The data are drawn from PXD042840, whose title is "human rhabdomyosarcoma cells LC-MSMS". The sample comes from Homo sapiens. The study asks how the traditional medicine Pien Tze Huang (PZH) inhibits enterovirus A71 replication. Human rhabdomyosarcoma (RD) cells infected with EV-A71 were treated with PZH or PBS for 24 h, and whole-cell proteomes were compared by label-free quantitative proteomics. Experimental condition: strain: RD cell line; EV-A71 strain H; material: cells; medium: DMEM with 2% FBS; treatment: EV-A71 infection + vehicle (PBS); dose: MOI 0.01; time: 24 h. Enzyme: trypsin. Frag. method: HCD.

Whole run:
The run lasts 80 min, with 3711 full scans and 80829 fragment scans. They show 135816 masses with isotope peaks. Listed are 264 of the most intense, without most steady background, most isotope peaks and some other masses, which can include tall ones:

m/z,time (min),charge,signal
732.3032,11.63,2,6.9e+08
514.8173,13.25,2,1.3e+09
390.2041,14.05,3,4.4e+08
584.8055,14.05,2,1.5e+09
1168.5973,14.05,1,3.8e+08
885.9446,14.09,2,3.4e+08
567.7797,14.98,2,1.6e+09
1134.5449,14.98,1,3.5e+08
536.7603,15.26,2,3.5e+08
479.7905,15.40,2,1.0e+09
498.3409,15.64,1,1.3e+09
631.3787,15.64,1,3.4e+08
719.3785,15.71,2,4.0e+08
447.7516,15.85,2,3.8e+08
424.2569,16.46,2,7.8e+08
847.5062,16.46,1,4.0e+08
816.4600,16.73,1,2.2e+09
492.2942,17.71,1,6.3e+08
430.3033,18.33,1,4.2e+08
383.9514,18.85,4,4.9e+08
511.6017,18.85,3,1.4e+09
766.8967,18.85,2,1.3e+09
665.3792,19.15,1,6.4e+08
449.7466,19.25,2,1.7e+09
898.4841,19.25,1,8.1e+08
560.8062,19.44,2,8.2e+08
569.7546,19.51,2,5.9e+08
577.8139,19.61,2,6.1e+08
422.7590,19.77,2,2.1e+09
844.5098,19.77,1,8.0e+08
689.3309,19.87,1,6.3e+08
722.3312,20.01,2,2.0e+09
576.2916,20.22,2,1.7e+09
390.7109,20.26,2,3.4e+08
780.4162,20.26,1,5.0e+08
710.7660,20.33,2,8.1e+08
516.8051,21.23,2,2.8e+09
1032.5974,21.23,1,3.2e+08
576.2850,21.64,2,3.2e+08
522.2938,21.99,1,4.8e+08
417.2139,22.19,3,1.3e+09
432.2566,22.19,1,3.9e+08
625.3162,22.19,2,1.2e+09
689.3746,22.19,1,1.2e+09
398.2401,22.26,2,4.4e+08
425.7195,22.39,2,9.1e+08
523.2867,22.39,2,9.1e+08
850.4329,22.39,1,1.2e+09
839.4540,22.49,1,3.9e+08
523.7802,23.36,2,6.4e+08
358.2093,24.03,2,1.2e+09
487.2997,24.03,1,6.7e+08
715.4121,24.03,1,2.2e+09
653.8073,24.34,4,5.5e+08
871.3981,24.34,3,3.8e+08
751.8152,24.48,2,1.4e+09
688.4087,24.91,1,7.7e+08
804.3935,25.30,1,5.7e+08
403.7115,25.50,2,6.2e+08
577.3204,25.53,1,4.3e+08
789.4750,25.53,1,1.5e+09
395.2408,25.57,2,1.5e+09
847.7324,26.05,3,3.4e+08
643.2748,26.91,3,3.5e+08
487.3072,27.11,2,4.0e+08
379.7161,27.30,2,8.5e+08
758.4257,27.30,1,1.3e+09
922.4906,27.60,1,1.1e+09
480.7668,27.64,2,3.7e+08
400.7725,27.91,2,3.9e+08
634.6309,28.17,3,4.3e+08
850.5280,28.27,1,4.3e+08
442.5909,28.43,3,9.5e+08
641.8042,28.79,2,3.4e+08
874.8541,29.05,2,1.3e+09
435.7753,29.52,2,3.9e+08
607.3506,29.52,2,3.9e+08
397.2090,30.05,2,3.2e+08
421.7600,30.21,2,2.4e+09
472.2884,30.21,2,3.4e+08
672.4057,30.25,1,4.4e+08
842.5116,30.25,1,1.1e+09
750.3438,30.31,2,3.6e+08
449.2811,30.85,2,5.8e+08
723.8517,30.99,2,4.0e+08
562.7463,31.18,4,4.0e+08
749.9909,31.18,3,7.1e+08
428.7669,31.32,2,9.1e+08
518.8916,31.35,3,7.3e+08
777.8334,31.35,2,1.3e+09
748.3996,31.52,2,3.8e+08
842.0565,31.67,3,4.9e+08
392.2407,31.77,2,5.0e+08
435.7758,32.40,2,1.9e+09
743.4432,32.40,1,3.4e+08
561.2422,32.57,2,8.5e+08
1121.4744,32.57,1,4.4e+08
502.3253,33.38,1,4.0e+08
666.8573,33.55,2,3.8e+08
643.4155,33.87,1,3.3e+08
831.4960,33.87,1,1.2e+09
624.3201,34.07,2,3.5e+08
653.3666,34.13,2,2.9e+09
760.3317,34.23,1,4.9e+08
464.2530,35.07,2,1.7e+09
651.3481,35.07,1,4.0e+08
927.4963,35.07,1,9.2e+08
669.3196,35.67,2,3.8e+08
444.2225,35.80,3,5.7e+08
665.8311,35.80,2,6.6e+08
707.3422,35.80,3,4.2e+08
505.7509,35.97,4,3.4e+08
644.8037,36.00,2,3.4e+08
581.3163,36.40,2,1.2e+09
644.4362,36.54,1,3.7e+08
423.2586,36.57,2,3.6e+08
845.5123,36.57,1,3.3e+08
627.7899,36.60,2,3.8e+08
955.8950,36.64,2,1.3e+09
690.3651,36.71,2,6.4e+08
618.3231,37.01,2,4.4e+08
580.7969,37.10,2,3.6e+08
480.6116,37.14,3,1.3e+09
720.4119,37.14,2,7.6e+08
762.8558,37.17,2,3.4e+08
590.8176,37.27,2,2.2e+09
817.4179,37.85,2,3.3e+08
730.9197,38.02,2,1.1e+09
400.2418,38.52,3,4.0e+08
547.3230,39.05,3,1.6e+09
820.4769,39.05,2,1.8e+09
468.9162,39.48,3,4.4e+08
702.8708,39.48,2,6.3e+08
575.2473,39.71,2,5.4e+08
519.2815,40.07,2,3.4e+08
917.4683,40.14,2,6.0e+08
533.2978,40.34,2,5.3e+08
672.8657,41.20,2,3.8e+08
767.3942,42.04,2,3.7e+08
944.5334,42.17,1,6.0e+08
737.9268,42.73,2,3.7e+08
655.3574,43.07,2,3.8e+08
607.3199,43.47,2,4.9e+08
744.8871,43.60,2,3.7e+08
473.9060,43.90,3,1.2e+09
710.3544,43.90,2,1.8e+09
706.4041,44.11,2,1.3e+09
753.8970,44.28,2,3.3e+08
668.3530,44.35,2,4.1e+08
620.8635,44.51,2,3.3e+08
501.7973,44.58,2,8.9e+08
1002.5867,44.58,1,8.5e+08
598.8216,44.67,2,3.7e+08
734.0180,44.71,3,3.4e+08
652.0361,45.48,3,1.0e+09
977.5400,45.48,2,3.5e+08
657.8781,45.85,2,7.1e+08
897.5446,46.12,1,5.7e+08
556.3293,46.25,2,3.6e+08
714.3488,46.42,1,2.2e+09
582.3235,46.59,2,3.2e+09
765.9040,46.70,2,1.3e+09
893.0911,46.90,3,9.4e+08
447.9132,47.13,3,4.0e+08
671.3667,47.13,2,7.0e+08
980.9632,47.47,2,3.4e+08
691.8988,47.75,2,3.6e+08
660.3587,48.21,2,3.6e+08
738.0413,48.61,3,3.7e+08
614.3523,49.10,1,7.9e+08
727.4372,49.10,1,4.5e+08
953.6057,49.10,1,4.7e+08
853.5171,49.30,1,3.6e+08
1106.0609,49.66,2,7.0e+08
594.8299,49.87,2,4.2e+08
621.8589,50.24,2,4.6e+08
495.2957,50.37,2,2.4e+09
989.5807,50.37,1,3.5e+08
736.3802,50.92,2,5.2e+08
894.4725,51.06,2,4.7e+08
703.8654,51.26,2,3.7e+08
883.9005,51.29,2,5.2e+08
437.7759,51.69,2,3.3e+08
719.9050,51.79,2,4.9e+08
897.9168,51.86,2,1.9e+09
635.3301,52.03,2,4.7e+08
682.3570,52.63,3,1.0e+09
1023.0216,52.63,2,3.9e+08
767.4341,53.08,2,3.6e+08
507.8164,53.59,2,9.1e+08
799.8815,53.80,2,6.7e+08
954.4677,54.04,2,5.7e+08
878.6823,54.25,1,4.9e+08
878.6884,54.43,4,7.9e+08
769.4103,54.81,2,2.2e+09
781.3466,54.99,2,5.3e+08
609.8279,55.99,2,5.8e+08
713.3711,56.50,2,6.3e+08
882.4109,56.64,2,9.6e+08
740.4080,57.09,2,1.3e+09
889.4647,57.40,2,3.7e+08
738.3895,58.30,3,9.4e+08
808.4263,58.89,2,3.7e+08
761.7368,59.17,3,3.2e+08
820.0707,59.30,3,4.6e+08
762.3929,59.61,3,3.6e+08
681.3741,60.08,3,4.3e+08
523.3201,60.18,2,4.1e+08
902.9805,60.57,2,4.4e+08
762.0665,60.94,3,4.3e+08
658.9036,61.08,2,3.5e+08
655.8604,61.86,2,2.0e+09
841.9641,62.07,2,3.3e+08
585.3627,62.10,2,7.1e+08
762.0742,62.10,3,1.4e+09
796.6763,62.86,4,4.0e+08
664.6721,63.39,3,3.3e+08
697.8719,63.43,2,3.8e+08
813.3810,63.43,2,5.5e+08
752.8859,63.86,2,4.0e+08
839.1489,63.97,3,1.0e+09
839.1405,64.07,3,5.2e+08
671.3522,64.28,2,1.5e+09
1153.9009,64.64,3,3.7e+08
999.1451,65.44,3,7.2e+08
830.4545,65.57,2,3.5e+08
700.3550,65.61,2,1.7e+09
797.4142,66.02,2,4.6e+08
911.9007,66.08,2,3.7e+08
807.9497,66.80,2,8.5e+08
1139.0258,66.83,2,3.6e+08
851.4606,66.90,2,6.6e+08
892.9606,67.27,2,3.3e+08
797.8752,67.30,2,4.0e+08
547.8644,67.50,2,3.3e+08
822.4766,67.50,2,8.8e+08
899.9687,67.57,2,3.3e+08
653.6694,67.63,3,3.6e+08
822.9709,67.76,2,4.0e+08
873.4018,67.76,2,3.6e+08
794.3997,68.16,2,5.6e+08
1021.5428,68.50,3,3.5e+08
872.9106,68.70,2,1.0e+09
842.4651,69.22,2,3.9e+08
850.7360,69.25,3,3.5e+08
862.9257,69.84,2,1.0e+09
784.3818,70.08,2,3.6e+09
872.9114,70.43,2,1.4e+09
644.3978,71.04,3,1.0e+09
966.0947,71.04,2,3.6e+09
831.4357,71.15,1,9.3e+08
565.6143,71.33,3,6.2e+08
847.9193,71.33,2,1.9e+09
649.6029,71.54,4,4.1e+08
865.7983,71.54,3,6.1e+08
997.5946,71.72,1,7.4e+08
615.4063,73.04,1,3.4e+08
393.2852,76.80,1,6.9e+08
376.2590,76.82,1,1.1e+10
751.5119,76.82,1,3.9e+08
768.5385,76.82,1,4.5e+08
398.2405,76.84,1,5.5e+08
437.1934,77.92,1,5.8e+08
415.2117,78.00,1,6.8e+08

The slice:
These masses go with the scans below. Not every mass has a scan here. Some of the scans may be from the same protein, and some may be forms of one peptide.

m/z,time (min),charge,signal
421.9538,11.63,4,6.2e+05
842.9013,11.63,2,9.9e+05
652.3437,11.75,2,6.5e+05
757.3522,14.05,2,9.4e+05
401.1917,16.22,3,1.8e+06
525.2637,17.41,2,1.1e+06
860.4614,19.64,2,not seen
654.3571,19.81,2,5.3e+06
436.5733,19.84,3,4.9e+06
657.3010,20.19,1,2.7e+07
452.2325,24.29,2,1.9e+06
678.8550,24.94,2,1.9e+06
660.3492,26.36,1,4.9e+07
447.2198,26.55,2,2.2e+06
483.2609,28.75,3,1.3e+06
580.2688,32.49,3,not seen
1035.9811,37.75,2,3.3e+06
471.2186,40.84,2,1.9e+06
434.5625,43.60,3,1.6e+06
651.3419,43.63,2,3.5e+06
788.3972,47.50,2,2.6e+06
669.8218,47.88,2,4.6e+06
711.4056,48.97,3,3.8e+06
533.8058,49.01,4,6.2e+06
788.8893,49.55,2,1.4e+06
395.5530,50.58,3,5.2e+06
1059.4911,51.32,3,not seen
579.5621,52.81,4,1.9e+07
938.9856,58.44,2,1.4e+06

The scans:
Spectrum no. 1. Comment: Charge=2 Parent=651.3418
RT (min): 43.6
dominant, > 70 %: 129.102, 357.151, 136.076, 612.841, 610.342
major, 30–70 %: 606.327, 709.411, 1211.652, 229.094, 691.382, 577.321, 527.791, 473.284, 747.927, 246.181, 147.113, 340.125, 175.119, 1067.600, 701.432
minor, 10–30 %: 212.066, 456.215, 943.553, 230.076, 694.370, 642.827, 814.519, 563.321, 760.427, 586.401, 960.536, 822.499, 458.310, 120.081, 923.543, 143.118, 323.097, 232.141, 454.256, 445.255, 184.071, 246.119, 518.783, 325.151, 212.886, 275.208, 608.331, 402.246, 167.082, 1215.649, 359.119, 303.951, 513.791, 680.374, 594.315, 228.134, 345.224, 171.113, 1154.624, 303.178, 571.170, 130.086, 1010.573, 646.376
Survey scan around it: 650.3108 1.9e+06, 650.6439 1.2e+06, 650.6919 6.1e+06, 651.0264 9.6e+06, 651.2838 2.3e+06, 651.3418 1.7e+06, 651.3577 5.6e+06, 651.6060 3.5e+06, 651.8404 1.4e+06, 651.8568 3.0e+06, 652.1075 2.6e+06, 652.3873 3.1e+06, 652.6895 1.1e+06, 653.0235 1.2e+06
Possible sequences:
1. NDEELN(+0.98)KLLGR (prob. 99%)
From: Histone H2A type 1-B/E (H2AC4, P04908) (or a close relative)
Peak assignments: y1+ 175.12, y2+ 232.14, y3+ 345.22, y4+ 458.31, y5+ 586.40, y6+ 701.43, y7+ 814.52, y8+ 943.55, y10++ 594.32, b2+ 230.08, b3+ 359.12, y9-H2O++ 527.79, b2-H2O+ 212.07, p-NH3++ 642.83

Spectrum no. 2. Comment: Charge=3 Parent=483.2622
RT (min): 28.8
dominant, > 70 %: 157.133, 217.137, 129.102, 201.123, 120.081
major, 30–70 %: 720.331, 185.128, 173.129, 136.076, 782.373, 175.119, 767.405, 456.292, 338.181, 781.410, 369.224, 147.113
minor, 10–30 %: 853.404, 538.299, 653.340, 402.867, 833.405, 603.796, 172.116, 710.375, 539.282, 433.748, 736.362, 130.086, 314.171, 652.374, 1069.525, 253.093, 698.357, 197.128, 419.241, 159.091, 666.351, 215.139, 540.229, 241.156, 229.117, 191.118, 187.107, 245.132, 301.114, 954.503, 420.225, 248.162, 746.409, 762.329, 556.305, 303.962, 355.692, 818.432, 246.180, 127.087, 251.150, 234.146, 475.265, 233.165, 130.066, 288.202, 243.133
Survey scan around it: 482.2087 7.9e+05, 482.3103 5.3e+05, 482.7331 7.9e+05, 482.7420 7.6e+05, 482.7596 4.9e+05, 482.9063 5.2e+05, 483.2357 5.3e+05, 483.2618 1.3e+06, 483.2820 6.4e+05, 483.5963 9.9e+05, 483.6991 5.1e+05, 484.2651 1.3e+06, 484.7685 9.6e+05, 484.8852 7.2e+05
Possible sequences:
1. KLHDMLGPHMLR (prob. 90%)
From: Chromodomain-helicase-DNA-binding protein 4 (CHD4, Q14839)
Peak assignments: y1+ 175.12, y2+ 288.20, y3+ 419.24, y4+ 556.31, y6+ 710.38, y6++ 355.69, y8+ 954.50, y9+ 1069.53, y10++ 603.80, y10+++ 402.87

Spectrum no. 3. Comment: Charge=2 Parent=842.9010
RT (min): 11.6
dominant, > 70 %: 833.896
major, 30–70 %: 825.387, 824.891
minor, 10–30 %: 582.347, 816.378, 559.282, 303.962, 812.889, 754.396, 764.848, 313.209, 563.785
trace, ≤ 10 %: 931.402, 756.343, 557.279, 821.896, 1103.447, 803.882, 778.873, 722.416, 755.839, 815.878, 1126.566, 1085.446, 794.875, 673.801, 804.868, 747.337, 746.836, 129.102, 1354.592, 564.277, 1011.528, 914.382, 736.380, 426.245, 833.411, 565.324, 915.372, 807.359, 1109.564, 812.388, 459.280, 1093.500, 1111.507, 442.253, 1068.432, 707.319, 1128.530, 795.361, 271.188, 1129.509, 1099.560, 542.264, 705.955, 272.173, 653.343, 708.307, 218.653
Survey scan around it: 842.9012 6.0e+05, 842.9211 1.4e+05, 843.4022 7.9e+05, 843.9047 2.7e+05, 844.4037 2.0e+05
Possible sequences:
1. RREDQMDGDGPRPR (prob. 99%)
From: Surfeit locus protein 2 (SURF2, Q15527)
Peak assignments: y2+ 272.17, y5+ 582.35, y7+ 754.40, y10+ 1128.53, y13++ 764.85, b2+ 313.21, b3+ 442.25, b4+ 557.28, b6+ 816.38, b7+ 931.40, b9+ 1103.45, b12++ 707.32, b13++ 755.84, y5-NH3+ 565.32, y7-H2O+ 736.38, y10-NH3+ 1111.51, y12-H2O+ 1354.59, y13-NH3++ 756.34, b7-NH3+ 914.38, b9-H2O+ 1085.45, b13-H2O++ 746.84, b13-NH3++ 747.34, p-H2O++ 833.90

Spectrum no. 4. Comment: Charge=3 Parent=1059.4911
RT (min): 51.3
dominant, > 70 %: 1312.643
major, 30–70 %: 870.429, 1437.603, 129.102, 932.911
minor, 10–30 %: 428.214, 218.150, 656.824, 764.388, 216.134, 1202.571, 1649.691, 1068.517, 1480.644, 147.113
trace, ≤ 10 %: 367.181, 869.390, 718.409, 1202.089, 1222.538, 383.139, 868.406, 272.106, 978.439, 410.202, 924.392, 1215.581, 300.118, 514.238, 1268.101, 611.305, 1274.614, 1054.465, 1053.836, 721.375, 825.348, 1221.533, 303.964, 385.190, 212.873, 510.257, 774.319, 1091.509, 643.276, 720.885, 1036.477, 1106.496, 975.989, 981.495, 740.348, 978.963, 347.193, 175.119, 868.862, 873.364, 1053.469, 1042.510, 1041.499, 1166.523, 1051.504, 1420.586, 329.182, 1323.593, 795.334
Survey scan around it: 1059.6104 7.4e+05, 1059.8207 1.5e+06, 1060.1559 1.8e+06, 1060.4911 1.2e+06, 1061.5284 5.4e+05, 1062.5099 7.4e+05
Possible sequences:
1. C(+39.99)KLEEMGFKDTDPDSKPFSLQETYEAK (prob. 75%)
2. another sequence or form (prob. 25%)
From: Septin-11 (SEPTIN11, Q9NVA2) (or a close relative), if the peptide is right
Peak assignments: y1+ 147.11, y2+ 218.15, y3+ 347.19, y4+ 510.26, y5+ 611.31, y6+ 740.35, y7+ 868.41, y8+ 981.50, y9+ 1068.52, y10+ 1215.58, y11+ 1312.64, y11++ 656.82, y13++ 764.39, y15++ 870.43, y21++ 1202.09, b2+ 272.11, b3+ 385.19, b4+ 514.24, b5+ 643.28, b6+ 774.32, b9+ 1106.50, b10+ 1221.53, b12+ 1437.60, b14+ 1649.69, b14++ 825.35, b15++ 868.86, b16++ 932.91, y1-H2O+ 129.10, y3-H2O+ 329.18, y9-NH3+ 1051.50, y19-NH3++ 1091.51, y23-NH3++ 1323.59, b3-H2O+ 367.18, b12-NH3+ 1420.59, b16-NH3++ 924.39, p-H2O+++ 1053.47, internal SK 216.13, internal PDS 300.12, internal PDSK 428.21, b10+ 13C 1222.54

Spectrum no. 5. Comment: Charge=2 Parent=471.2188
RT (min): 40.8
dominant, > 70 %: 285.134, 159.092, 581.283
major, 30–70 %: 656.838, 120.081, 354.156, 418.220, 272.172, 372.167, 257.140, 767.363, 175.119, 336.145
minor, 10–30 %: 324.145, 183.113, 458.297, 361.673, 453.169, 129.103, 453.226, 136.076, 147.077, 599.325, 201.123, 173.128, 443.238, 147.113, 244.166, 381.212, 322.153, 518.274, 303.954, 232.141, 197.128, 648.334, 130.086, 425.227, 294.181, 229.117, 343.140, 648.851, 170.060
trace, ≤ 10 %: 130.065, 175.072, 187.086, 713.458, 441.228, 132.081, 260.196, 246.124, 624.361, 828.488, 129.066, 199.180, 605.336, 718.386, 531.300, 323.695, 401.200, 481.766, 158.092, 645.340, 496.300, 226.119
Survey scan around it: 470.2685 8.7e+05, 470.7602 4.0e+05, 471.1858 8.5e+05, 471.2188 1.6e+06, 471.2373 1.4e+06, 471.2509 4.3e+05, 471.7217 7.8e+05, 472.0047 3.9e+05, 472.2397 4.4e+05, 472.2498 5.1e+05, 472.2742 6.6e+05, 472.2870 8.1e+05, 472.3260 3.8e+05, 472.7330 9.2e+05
Possible sequences:
1. SSWYWGR (prob. 99%)
From: Adapter molecule crk (CRK, P46108)
Peak assignments: y1+ 175.12, y2+ 232.14, y3+ 418.22, y4+ 581.28, y5+ 767.36, b2+ 175.07, y1-NH3+ 158.09, b3-H2O+ 343.14, a2+ 147.08, Imm-Y 136.08, Imm-W 159.09

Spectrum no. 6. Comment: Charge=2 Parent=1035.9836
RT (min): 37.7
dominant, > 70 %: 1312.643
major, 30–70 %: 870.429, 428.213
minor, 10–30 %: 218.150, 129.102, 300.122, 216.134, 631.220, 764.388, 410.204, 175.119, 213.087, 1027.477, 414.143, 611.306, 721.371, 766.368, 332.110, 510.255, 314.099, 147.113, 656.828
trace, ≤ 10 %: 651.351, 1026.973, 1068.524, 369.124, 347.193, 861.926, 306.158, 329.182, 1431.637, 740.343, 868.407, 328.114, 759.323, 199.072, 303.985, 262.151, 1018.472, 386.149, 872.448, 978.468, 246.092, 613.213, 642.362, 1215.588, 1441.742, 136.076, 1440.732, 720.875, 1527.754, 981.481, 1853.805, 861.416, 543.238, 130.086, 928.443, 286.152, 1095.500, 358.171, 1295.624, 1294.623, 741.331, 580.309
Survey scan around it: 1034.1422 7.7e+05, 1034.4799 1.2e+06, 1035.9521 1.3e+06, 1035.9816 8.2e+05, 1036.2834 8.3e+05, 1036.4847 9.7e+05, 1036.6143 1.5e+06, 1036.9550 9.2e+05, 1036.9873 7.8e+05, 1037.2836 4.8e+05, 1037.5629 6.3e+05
Possible sequences:
1. DTDPDSKPFSLQETYEAK (prob. 99%)
From: Septin-11 (SEPTIN11, Q9NVA2) (or a close relative)
Peak assignments: y1+ 147.11, y2+ 218.15, y3+ 347.19, y4+ 510.26, y5+ 611.31, y6+ 740.34, y7+ 868.41, y8+ 981.48, y9+ 1068.52, y10+ 1215.59, y11+ 1312.64, y11++ 656.83, y12+ 1440.73, y12++ 720.88, y13+ 1527.75, y13++ 764.39, y15++ 870.43, y17++ 978.47, b3+ 332.11, b6+ 631.22, b7+ 759.32, b16+ 1853.81, y1-H2O+ 129.10, y1-NH3+ 130.09, y3-H2O+ 329.18, y11-H2O+ 1294.62, y11-NH3+ 1295.62, y15-H2O++ 861.42, y15-NH3++ 861.93, b2-H2O+ 199.07, b3-H2O+ 314.10, b6-H2O+ 613.21, p-H2O++ 1026.97, p-NH3++ 1027.48, internal DP 213.09, internal SK 216.13, internal PDS 300.12, internal DPD 328.11, internal PDSK 428.21, Imm-Y 136.08, y12+ 13C 1441.74

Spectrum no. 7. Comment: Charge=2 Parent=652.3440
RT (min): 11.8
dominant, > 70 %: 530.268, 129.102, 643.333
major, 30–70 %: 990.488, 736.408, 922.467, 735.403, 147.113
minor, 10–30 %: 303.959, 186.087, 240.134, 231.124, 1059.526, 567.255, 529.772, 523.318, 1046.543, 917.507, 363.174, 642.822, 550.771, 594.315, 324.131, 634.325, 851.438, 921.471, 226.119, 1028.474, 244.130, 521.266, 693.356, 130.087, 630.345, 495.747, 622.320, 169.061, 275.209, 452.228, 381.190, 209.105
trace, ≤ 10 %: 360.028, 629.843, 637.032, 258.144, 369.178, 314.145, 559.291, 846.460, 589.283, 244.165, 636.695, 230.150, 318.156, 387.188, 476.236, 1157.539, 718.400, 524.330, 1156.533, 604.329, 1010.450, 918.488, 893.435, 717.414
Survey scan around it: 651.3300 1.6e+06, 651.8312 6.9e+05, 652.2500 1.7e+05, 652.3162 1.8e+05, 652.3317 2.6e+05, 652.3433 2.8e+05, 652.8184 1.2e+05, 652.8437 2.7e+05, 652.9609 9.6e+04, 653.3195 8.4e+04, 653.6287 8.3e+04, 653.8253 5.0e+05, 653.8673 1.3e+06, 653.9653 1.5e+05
Possible sequences:
1. EKEAELKEAEK (prob. 99%)
From: Septin-11 (SEPTIN11, Q9NVA2) (or a close relative)
Peak assignments: y1+ 147.11, y4+ 476.24, y5+ 604.33, y6+ 717.41, y7+ 846.46, y8+ 917.51, y9+ 1046.54, b2+ 258.14, b3+ 387.19, y1-H2O+ 129.10, y1-NH3+ 130.09, b2-H2O+ 240.13, b3-H2O+ 369.18, a2+ 230.15, p-H2O++ 643.33

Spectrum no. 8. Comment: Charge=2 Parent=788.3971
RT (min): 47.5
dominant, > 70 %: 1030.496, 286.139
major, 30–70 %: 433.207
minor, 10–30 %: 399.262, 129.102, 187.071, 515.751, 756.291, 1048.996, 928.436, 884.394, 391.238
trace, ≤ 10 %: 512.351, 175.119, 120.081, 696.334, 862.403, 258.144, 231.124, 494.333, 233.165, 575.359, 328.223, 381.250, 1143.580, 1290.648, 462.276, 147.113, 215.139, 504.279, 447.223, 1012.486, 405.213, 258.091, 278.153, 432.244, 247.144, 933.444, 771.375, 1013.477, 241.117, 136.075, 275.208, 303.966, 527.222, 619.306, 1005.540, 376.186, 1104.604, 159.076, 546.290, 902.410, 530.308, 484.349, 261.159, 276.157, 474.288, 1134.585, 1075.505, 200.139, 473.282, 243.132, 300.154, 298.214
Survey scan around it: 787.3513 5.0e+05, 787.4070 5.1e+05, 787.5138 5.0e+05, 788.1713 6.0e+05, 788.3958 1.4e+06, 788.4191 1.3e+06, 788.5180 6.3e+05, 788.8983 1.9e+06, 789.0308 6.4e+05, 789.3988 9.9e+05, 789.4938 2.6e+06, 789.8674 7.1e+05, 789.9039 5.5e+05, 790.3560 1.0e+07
Possible sequences:
1. DAVFIPAGWDNDKK (prob. 99%)
From: Cytoplasmic dynein 1 light intermediate chain 1 (DYNC1LI1, Q9Y6G9)
Peak assignments: y1+ 147.11, y2+ 275.21, y4+ 504.28, y5+ 619.31, y7+ 862.40, y8+ 933.44, y9+ 1030.50, y9++ 515.75, y10+ 1143.58, y11+ 1290.65, b2+ 187.07, b3+ 286.14, b4+ 433.21, b5+ 546.29, y1-H2O+ 129.10, y9-H2O+ 1012.49, y9-NH3+ 1013.48, a2+ 159.08, a3+ 258.14, a4+ 405.21, internal FI-CO 233.17, internal VF 247.14, internal FI 261.16, internal PAGWD 527.22, Imm-F 120.08

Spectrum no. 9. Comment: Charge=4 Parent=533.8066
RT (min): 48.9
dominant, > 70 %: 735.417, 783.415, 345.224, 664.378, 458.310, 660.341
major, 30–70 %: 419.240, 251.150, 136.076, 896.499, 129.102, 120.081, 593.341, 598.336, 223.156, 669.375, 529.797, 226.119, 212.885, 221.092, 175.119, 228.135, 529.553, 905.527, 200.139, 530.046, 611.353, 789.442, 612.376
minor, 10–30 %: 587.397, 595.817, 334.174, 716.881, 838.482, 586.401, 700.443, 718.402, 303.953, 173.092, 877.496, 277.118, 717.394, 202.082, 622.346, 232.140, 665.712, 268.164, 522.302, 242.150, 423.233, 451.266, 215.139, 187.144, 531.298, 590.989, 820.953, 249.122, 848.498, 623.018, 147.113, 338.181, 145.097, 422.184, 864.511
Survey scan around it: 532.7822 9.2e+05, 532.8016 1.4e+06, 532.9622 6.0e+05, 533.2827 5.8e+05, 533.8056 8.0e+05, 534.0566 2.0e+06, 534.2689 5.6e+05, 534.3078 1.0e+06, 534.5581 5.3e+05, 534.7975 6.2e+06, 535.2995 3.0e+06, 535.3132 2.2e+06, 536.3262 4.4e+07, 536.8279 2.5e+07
Against scan 1, the neutral mass is about 830.53 Da heavier. The peaks in common include scan 1's y1+, y2+, y3+, y4+ and y5+.
Possible sequences:
1. HLQLAIRNDEELNKLLGR (prob. 99%)
From: Histone H2A type 1-B/E (H2AC4, P04908) (or a close relative)
Peak assignments: y1+ 175.12, y2+ 232.14, y3+ 345.22, y4+ 458.31, y5+ 586.40, y6+ 700.44, y14++ 820.95, y15++ 877.50, y17+++ 665.71, b2+ 251.15, b9++ 531.30, b10++ 595.82, b11++ 660.34, b12++ 716.88, a2+ 223.16, p-NH3++++ 529.55

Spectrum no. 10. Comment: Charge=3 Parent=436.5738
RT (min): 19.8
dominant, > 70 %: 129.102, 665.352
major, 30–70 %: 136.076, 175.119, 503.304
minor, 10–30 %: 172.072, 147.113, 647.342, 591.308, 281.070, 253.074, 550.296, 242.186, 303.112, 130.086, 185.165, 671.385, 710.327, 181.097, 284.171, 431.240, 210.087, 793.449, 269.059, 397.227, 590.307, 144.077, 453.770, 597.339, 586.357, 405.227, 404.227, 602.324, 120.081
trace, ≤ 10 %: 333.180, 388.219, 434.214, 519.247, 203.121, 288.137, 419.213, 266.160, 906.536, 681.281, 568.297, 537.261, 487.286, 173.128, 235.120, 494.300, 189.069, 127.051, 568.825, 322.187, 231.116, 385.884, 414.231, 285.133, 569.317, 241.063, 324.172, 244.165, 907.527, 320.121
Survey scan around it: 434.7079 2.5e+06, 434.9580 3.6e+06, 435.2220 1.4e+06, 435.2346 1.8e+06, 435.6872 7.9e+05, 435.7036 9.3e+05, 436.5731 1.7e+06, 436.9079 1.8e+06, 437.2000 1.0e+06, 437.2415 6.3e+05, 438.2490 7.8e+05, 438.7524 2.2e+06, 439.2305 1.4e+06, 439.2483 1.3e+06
Possible sequences:
1. NGMVLKPHFHK (prob. 99%)
From: Large ribosomal subunit protein eL13 (RPL13, P26373)
Peak assignments: y1+ 147.11, y2+ 284.17, y3+ 431.24, y4+ 568.30, y5+ 665.35, y5++ 333.18, y6+ 793.45, y6++ 397.23, y7+ 906.54, y7++ 453.77, y8++ 503.30, y9++ 568.83, y10++ 597.34, b2+ 172.07, b3+ 303.11, b6++ 322.19, y1-H2O+ 129.10, y1-NH3+ 130.09, y2-H2O+ 266.16, a2+ 144.08, internal GMV 288.14, internal PHFH 519.25, Imm-F 120.08

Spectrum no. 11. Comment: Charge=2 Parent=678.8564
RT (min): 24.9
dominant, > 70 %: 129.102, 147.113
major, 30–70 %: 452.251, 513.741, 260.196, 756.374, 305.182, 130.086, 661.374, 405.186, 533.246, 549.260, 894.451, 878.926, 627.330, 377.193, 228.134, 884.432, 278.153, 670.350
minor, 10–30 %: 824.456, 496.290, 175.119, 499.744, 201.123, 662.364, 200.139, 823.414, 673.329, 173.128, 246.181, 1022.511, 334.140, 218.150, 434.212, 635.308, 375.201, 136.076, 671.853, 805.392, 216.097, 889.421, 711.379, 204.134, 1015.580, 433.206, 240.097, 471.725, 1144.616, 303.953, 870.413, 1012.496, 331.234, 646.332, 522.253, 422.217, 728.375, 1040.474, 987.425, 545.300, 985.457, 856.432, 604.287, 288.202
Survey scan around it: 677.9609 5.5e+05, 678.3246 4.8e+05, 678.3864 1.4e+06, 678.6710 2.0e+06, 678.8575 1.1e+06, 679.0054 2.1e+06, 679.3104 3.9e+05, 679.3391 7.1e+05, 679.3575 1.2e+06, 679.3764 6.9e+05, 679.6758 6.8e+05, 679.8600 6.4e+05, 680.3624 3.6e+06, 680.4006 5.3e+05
Possible sequences:
1. LNGHQ(-17.03)LENHALK (prob. 65%)
2. LN(-17.03)GHQLENHALK (prob. 5%)
3. another sequence or form (prob. 30%)
From: Insulin-like growth factor 2 mRNA-binding protein 1 (IGF2BP1, Q9NZI8), if the peptide is right
Peak assignments for the first candidate: y1+ 147.11, y2+ 260.20, y3+ 331.23, y6+ 711.38, y7+ 824.46, b2+ 228.13, b4+ 422.22, b5+ 533.25, b6+ 646.33, b8+ 889.42, b9++ 513.74, b10++ 549.26, y1-H2O+ 129.10, y1-NH3+ 130.09, b4-NH3+ 405.19, a2+ 200.14

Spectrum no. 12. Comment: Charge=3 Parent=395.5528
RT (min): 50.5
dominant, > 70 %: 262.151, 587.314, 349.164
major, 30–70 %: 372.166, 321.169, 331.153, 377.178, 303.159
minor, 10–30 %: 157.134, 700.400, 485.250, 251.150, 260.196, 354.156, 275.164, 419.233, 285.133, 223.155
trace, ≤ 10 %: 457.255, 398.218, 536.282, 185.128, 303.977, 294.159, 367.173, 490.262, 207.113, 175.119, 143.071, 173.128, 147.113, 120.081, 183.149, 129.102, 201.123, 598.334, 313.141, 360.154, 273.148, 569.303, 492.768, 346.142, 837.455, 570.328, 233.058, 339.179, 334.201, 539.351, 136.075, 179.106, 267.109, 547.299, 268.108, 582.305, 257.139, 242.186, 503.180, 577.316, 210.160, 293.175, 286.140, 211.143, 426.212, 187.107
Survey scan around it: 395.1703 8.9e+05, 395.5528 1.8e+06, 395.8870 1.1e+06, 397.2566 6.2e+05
Possible sequences:
1. HFSLLKHM(+15.99)R (prob. 35%)
2. LSGNNRDPALK (prob. 15%)
3. HFSLKLHM(+15.99)R (prob. 5%)
4. another sequence or form (prob. 45%)
Peak assignments for the first candidate: y1+ 175.12, y4++ 294.16, b2+ 285.13, b2++ 143.07, b3+ 372.17, b4+ 485.25, b5+ 598.33, b3-H2O+ 354.16, a2+ 257.14, a4+ 457.26, Imm-F 120.08

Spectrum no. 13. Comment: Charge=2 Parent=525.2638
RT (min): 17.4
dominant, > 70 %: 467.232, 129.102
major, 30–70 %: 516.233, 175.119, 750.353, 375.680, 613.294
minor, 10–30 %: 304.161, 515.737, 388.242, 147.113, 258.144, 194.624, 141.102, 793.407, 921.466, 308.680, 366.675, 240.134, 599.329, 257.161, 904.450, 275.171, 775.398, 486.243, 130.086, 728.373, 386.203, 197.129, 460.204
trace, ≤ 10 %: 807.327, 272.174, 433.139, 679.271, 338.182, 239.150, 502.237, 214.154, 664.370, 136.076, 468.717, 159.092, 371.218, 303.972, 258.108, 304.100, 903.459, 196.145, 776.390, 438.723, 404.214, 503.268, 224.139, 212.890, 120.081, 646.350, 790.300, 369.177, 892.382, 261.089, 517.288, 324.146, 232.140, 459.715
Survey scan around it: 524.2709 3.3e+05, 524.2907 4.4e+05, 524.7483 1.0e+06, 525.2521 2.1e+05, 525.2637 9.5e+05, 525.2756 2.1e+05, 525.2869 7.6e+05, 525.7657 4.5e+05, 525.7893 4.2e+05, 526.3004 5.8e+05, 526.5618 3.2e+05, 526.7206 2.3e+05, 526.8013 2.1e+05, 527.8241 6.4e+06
Possible sequences:
1. IWHSSTYR (prob. 80%)
2. another sequence or form (prob. 20%)
From: Coatomer subunit beta' (COPB2, P35606), if the peptide is right
Peak assignments: y1+ 175.12, y2+ 338.18, y5+ 613.29, y6+ 750.35, y6++ 375.68, y7++ 468.72, y6-H2O++ 366.68, y7-H2O++ 459.72, y7-NH3++ 460.20, a2+ 272.17, Imm-Y 136.08, Imm-W 159.09
Probable co-eluting peptide: KQEFLEQK [z=2] - y1+ 147.11, b2+ 257.16, y2+ 275.17, b3+ 386.20, y3+ 404.21, y5+ 664.37, b6+ 775.40, y6+ 793.41, b7+ 903.46, y7+ 921.47

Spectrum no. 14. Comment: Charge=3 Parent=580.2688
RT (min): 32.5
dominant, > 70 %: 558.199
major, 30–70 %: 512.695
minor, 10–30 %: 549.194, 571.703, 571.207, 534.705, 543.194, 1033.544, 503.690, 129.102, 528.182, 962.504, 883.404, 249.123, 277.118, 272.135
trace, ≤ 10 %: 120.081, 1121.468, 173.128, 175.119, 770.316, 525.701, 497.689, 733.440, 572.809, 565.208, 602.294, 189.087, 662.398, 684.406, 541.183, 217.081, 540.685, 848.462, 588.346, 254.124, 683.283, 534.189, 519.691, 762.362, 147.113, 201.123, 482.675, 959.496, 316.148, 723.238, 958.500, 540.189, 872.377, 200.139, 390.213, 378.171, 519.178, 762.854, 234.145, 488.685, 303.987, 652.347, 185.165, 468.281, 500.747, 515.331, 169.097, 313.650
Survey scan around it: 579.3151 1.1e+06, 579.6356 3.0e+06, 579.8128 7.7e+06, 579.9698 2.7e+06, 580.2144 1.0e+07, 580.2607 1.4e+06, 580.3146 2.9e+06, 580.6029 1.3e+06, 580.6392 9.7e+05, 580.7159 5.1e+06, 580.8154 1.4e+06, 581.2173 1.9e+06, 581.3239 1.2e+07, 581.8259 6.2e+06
Possible sequences: none found

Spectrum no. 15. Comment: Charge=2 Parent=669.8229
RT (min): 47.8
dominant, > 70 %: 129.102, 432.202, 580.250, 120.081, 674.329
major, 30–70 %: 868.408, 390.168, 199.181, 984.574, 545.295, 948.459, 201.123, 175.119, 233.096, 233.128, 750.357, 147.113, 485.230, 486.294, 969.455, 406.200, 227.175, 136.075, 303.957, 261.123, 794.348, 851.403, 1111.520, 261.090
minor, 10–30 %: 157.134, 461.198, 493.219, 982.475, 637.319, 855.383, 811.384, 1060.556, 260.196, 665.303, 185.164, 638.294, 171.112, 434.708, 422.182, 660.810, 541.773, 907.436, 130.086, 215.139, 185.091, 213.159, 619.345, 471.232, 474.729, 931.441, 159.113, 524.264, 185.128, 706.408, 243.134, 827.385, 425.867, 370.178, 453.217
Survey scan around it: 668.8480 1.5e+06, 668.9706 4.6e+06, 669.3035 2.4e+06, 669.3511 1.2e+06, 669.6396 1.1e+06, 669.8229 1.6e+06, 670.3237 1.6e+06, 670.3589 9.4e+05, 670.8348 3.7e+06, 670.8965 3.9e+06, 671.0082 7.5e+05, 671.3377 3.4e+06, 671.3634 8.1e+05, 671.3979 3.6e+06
Possible sequences:
1. C(+39.99)ILTGHELPC(+57.02)R (prob. 75%)
2. another sequence or form (prob. 25%)
From: Surfeit locus protein 2 (SURF2, Q15527), if the peptide is right
Peak assignments: y1+ 175.12, y3+ 432.20, y4+ 545.30, y5+ 674.33, y6+ 811.38, y6++ 406.20, y7+ 868.41, y7++ 434.71, y8+ 969.46, y8++ 485.23, y9++ 541.77, b3+ 370.18, b4+ 471.23, b6+ 665.30, b7+ 794.35, b8+ 907.44, b4-H2O+ 453.22, p-H2O++ 660.81

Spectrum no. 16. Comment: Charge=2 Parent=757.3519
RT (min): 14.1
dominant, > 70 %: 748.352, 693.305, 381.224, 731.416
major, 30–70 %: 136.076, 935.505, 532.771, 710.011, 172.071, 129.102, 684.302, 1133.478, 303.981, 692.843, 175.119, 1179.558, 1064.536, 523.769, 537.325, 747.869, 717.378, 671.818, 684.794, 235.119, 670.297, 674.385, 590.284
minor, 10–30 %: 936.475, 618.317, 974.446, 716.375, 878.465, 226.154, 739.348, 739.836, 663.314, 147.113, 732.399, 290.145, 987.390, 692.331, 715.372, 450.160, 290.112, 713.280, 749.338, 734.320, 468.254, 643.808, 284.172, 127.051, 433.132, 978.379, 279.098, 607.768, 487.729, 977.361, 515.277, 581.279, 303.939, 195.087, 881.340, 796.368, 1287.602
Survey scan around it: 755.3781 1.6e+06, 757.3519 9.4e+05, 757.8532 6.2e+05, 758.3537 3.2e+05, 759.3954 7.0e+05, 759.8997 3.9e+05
Possible sequences:
1. GNYDEGFGHRPHK (prob. 99%)
From: LIM domain and actin-binding protein 1 (LIMA1, Q9UHB6)
Peak assignments: y1+ 147.11, y2+ 284.17, y3+ 381.22, y4+ 537.33, y5+ 674.39, y6+ 731.42, y7+ 878.47, y8+ 935.51, y8++ 468.25, y9+ 1064.54, y9++ 532.77, y10+ 1179.56, y10++ 590.28, y11++ 671.82, b2+ 172.07, b4+ 450.16, b9+ 977.36, b10+ 1133.48, b12++ 684.30, y1-H2O+ 129.10, y9-H2O++ 523.77, y10-H2O++ 581.28, y11-NH3++ 663.31, b4-NH3+ 433.13, p-H2O++ 748.35, internal GH 195.09, internal PH 235.12, internal YD 279.10, Imm-Y 136.08

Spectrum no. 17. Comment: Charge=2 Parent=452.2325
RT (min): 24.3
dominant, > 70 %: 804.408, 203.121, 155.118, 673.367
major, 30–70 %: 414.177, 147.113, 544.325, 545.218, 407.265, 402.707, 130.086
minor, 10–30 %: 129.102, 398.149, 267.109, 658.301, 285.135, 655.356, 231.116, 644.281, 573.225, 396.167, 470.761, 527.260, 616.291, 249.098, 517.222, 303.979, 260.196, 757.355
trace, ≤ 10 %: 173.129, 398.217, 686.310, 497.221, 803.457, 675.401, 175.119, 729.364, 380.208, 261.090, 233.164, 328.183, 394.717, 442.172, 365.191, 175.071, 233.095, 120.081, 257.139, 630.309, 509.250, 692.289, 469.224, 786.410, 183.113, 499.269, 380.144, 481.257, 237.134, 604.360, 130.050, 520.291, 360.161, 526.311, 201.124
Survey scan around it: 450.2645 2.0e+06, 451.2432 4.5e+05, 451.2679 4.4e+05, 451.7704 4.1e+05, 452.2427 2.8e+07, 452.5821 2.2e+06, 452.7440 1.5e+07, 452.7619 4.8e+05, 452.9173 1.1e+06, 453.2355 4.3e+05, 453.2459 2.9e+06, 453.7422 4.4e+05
Possible sequences: unidentified

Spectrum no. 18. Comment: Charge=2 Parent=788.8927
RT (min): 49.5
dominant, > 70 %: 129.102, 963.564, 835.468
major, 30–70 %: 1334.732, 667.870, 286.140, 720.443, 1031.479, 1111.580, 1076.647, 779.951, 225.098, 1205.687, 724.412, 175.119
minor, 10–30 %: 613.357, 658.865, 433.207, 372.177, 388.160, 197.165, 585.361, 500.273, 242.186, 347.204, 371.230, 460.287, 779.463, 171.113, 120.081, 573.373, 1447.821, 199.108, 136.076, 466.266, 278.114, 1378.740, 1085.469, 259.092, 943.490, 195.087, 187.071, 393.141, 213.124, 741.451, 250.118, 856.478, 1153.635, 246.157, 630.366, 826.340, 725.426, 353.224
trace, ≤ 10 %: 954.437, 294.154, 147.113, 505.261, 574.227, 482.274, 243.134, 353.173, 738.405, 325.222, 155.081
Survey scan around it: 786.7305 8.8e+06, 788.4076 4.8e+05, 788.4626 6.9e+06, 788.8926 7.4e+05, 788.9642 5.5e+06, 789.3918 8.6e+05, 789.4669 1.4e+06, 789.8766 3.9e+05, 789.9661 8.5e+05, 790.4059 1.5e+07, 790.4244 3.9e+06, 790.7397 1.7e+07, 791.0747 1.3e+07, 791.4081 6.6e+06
Possible sequences: no confident match

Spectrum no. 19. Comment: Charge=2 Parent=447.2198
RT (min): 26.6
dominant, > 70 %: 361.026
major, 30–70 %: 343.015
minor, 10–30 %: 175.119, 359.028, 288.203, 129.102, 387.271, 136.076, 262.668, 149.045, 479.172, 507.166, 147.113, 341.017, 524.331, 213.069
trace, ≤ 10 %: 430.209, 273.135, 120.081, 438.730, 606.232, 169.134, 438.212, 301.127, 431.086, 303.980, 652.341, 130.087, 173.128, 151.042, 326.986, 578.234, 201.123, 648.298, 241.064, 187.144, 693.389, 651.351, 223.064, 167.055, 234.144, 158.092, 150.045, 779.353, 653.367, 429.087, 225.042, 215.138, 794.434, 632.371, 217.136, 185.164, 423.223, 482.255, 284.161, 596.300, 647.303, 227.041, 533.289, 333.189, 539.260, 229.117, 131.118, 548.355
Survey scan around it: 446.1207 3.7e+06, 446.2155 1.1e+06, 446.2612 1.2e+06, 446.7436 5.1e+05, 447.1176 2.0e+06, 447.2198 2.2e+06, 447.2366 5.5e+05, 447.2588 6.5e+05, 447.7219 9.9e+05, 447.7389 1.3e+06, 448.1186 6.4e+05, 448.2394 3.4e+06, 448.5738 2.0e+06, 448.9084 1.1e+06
Possible sequences:
1. C(+39.99)PEHVLR (prob. 75%)
2. another sequence or form (prob. 25%)
From: Surfeit locus protein 2 (SURF2, Q15527), if the peptide is right
Peak assignments: y1+ 175.12, y2+ 288.20, y3+ 387.27, y4+ 524.33, y4++ 262.67, y5+ 653.37, b2+ 241.06, b4+ 507.17, b5+ 606.23, y1-NH3+ 158.09, a2+ 213.07, a4+ 479.17, p-H2O++ 438.21

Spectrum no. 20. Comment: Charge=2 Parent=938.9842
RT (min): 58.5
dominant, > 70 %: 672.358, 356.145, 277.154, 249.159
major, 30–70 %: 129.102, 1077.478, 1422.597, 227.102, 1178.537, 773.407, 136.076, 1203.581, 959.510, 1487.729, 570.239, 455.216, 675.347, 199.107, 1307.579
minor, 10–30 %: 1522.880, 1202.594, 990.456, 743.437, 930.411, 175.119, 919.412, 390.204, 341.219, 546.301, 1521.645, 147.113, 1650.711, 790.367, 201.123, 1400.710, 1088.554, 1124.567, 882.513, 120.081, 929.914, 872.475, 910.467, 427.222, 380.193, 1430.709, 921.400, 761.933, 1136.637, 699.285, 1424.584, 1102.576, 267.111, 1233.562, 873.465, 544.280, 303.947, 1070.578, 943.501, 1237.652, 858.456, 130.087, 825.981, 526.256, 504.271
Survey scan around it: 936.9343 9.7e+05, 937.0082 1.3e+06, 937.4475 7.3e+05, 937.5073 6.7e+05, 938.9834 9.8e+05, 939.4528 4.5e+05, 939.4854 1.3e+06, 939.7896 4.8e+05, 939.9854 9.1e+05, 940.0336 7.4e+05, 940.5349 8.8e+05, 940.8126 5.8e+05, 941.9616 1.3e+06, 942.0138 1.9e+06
Possible sequences:
1. LYIGNLN(+0.98)ESVTPADLEK (prob. 75%)
2. LYIGN(+0.98)LNESVTPADLEK (prob. 25%)
From: Insulin-like growth factor 2 mRNA-binding protein 1 (IGF2BP1, Q9NZI8)
Peak assignments for the first candidate: y1+ 147.11, y4+ 504.27, y6+ 672.36, y7+ 773.41, y8+ 872.48, y9+ 959.51, y10+ 1088.55, y11+ 1203.58, y13+ 1430.71, y14+ 1487.73, b2+ 277.15, y1-H2O+ 129.10, y1-NH3+ 130.09, b5-NH3+ 544.28, a2+ 249.16, internal PADLE 526.26, Imm-Y 136.08

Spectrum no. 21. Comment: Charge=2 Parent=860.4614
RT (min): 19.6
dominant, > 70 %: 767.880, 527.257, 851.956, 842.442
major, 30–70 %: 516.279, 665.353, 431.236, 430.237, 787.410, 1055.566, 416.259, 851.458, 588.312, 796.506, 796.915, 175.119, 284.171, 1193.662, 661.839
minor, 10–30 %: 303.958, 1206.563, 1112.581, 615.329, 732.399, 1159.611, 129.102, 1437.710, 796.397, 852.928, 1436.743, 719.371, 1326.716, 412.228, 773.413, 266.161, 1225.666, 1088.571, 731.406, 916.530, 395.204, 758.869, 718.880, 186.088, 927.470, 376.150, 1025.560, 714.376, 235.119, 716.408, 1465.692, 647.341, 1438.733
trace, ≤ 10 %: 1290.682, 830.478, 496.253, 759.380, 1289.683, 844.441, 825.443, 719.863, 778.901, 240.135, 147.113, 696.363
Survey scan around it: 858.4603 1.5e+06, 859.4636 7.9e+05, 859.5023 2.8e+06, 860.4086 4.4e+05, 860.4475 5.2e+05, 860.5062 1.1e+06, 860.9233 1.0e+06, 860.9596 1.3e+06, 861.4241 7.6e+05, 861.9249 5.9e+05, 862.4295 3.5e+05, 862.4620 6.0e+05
Relative to scan 10, this peptide measures about 412.21 Da heavier. Shared peaks include scan 10's y1+, y2+, y3+ and y5+.
Possible sequences:
1. APSRN(+0.98)GMVLKPHFHK (prob. 98%)
From: Large ribosomal subunit protein eL13 (RPL13, P26373)
Peak assignments: y1+ 147.11, y2+ 284.17, y3+ 431.24, y5+ 665.35, y10+ 1193.66, b4+ 412.23, b5+ 527.26, b9+ 927.47, b10+ 1055.57, b12+ 1289.68, b13+ 1436.74, b13++ 718.88, b14++ 787.41, y1-H2O+ 129.10, y2-H2O+ 266.16, b4-NH3+ 395.20, b14-NH3++ 778.90, p-H2O++ 851.46, p-NH3++ 851.96, b12+ 13C 1290.68

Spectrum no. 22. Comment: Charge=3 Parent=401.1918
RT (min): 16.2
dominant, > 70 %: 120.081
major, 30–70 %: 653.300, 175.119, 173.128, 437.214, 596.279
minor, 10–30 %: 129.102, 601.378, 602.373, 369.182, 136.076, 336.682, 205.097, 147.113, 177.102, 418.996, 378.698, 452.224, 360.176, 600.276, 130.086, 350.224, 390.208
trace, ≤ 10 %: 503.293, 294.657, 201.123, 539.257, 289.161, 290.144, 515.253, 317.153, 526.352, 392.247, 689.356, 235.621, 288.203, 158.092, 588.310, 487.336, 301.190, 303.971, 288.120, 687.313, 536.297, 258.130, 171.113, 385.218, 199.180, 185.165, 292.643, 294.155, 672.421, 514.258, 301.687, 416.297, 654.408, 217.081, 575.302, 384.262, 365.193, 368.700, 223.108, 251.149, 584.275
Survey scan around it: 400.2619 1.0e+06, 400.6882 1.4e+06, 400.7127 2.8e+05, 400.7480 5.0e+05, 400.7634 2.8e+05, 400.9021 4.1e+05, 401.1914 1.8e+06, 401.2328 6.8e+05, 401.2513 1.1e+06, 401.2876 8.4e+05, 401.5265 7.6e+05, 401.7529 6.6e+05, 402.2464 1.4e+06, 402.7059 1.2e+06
Possible sequences:
1. RKDDSYFDR (prob. 99%)
From: Nuclear receptor coactivator 5 (NCOA5, Q9HCD5)
Peak assignments: y1+ 175.12, y2+ 290.14, y3+ 437.21, y4+ 600.28, y5+ 687.31, b4+ 515.25, b4++ 258.13, y1-NH3+ 158.09, b5-H2O+ 584.28, b5-H2O++ 292.64, Imm-F 120.08, Imm-Y 136.08

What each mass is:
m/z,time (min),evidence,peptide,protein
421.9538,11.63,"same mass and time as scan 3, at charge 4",RREDQMDGDGPRPR,SURF2
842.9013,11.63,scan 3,RREDQMDGDGPRPR,SURF2
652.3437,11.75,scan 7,EKEAELKEAEK,SEPTIN11 (or a close relative)
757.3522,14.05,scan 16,GNYDEGFGHRPHK,LIMA1
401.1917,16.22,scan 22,RKDDSYFDR,NCOA5
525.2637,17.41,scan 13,IWHSSTYR (uncertain),"COPB2, if the peptide is right"
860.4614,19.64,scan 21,APSRN(+0.98)GMVLKPHFHK,RPL13
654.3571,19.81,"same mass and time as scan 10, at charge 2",NGMVLKPHFHK,RPL13
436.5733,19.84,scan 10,NGMVLKPHFHK,RPL13
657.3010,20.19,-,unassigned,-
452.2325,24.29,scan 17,unassigned,-
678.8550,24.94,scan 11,LNGHQ(-17.03)LENHALK (uncertain),"IGF2BP1, if the peptide is right"
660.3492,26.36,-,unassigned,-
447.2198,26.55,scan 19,C(+39.99)PEHVLR (uncertain),"SURF2, if the peptide is right"
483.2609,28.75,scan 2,KLHDMLGPHMLR,CHD4
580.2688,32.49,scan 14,unassigned,-
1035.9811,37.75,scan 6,DTDPDSKPFSLQETYEAK,SEPTIN11 (or a close relative)
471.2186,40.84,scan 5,SSWYWGR,CRK
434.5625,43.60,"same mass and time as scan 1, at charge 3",NDEELN(+0.98)KLLGR,H2AC4 (or a close relative)
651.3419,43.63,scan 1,NDEELN(+0.98)KLLGR,H2AC4 (or a close relative)
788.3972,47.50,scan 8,DAVFIPAGWDNDKK,DYNC1LI1
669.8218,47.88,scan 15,C(+39.99)ILTGHELPC(+57.02)R (uncertain),"SURF2, if the peptide is right"
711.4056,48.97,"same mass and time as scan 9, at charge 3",HLQLAIRNDEELNKLLGR,H2AC4 (or a close relative)
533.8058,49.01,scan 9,HLQLAIRNDEELNKLLGR,H2AC4 (or a close relative)
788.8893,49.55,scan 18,unassigned,-
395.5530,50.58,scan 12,HFSLLKHM(+15.99)R (only a guess),-
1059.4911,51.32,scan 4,C(+39.99)KLEEMGFKDTDPDSKPFSLQETYEAK (uncertain),"SEPTIN11 (or a close relative), if the peptide is right"
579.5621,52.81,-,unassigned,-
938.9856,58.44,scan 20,LYIGNLN(+0.98)ESVTPADLEK (site uncertain),IGF2BP1

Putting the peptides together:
- Scans 1 and 9: 2 peptides of Histone H2A type 1-B/E (H2AC4, P04908). These scans cover residues 83-100 of its 130 residues. Each could also come from a close relative.
- Scans 6 and 7: 2 peptides of Septin-11 (SEPTIN11, Q9NVA2). These scans cover residues 309-326 and 351-361 of its 429 residues. Each could also come from a close relative. Scan 4 may belong here too.
- Scans 10 and 21: 2 peptides of Large ribosomal subunit protein eL13 (RPL13, P26373). These scans cover residues 2-16 of its 211 residues.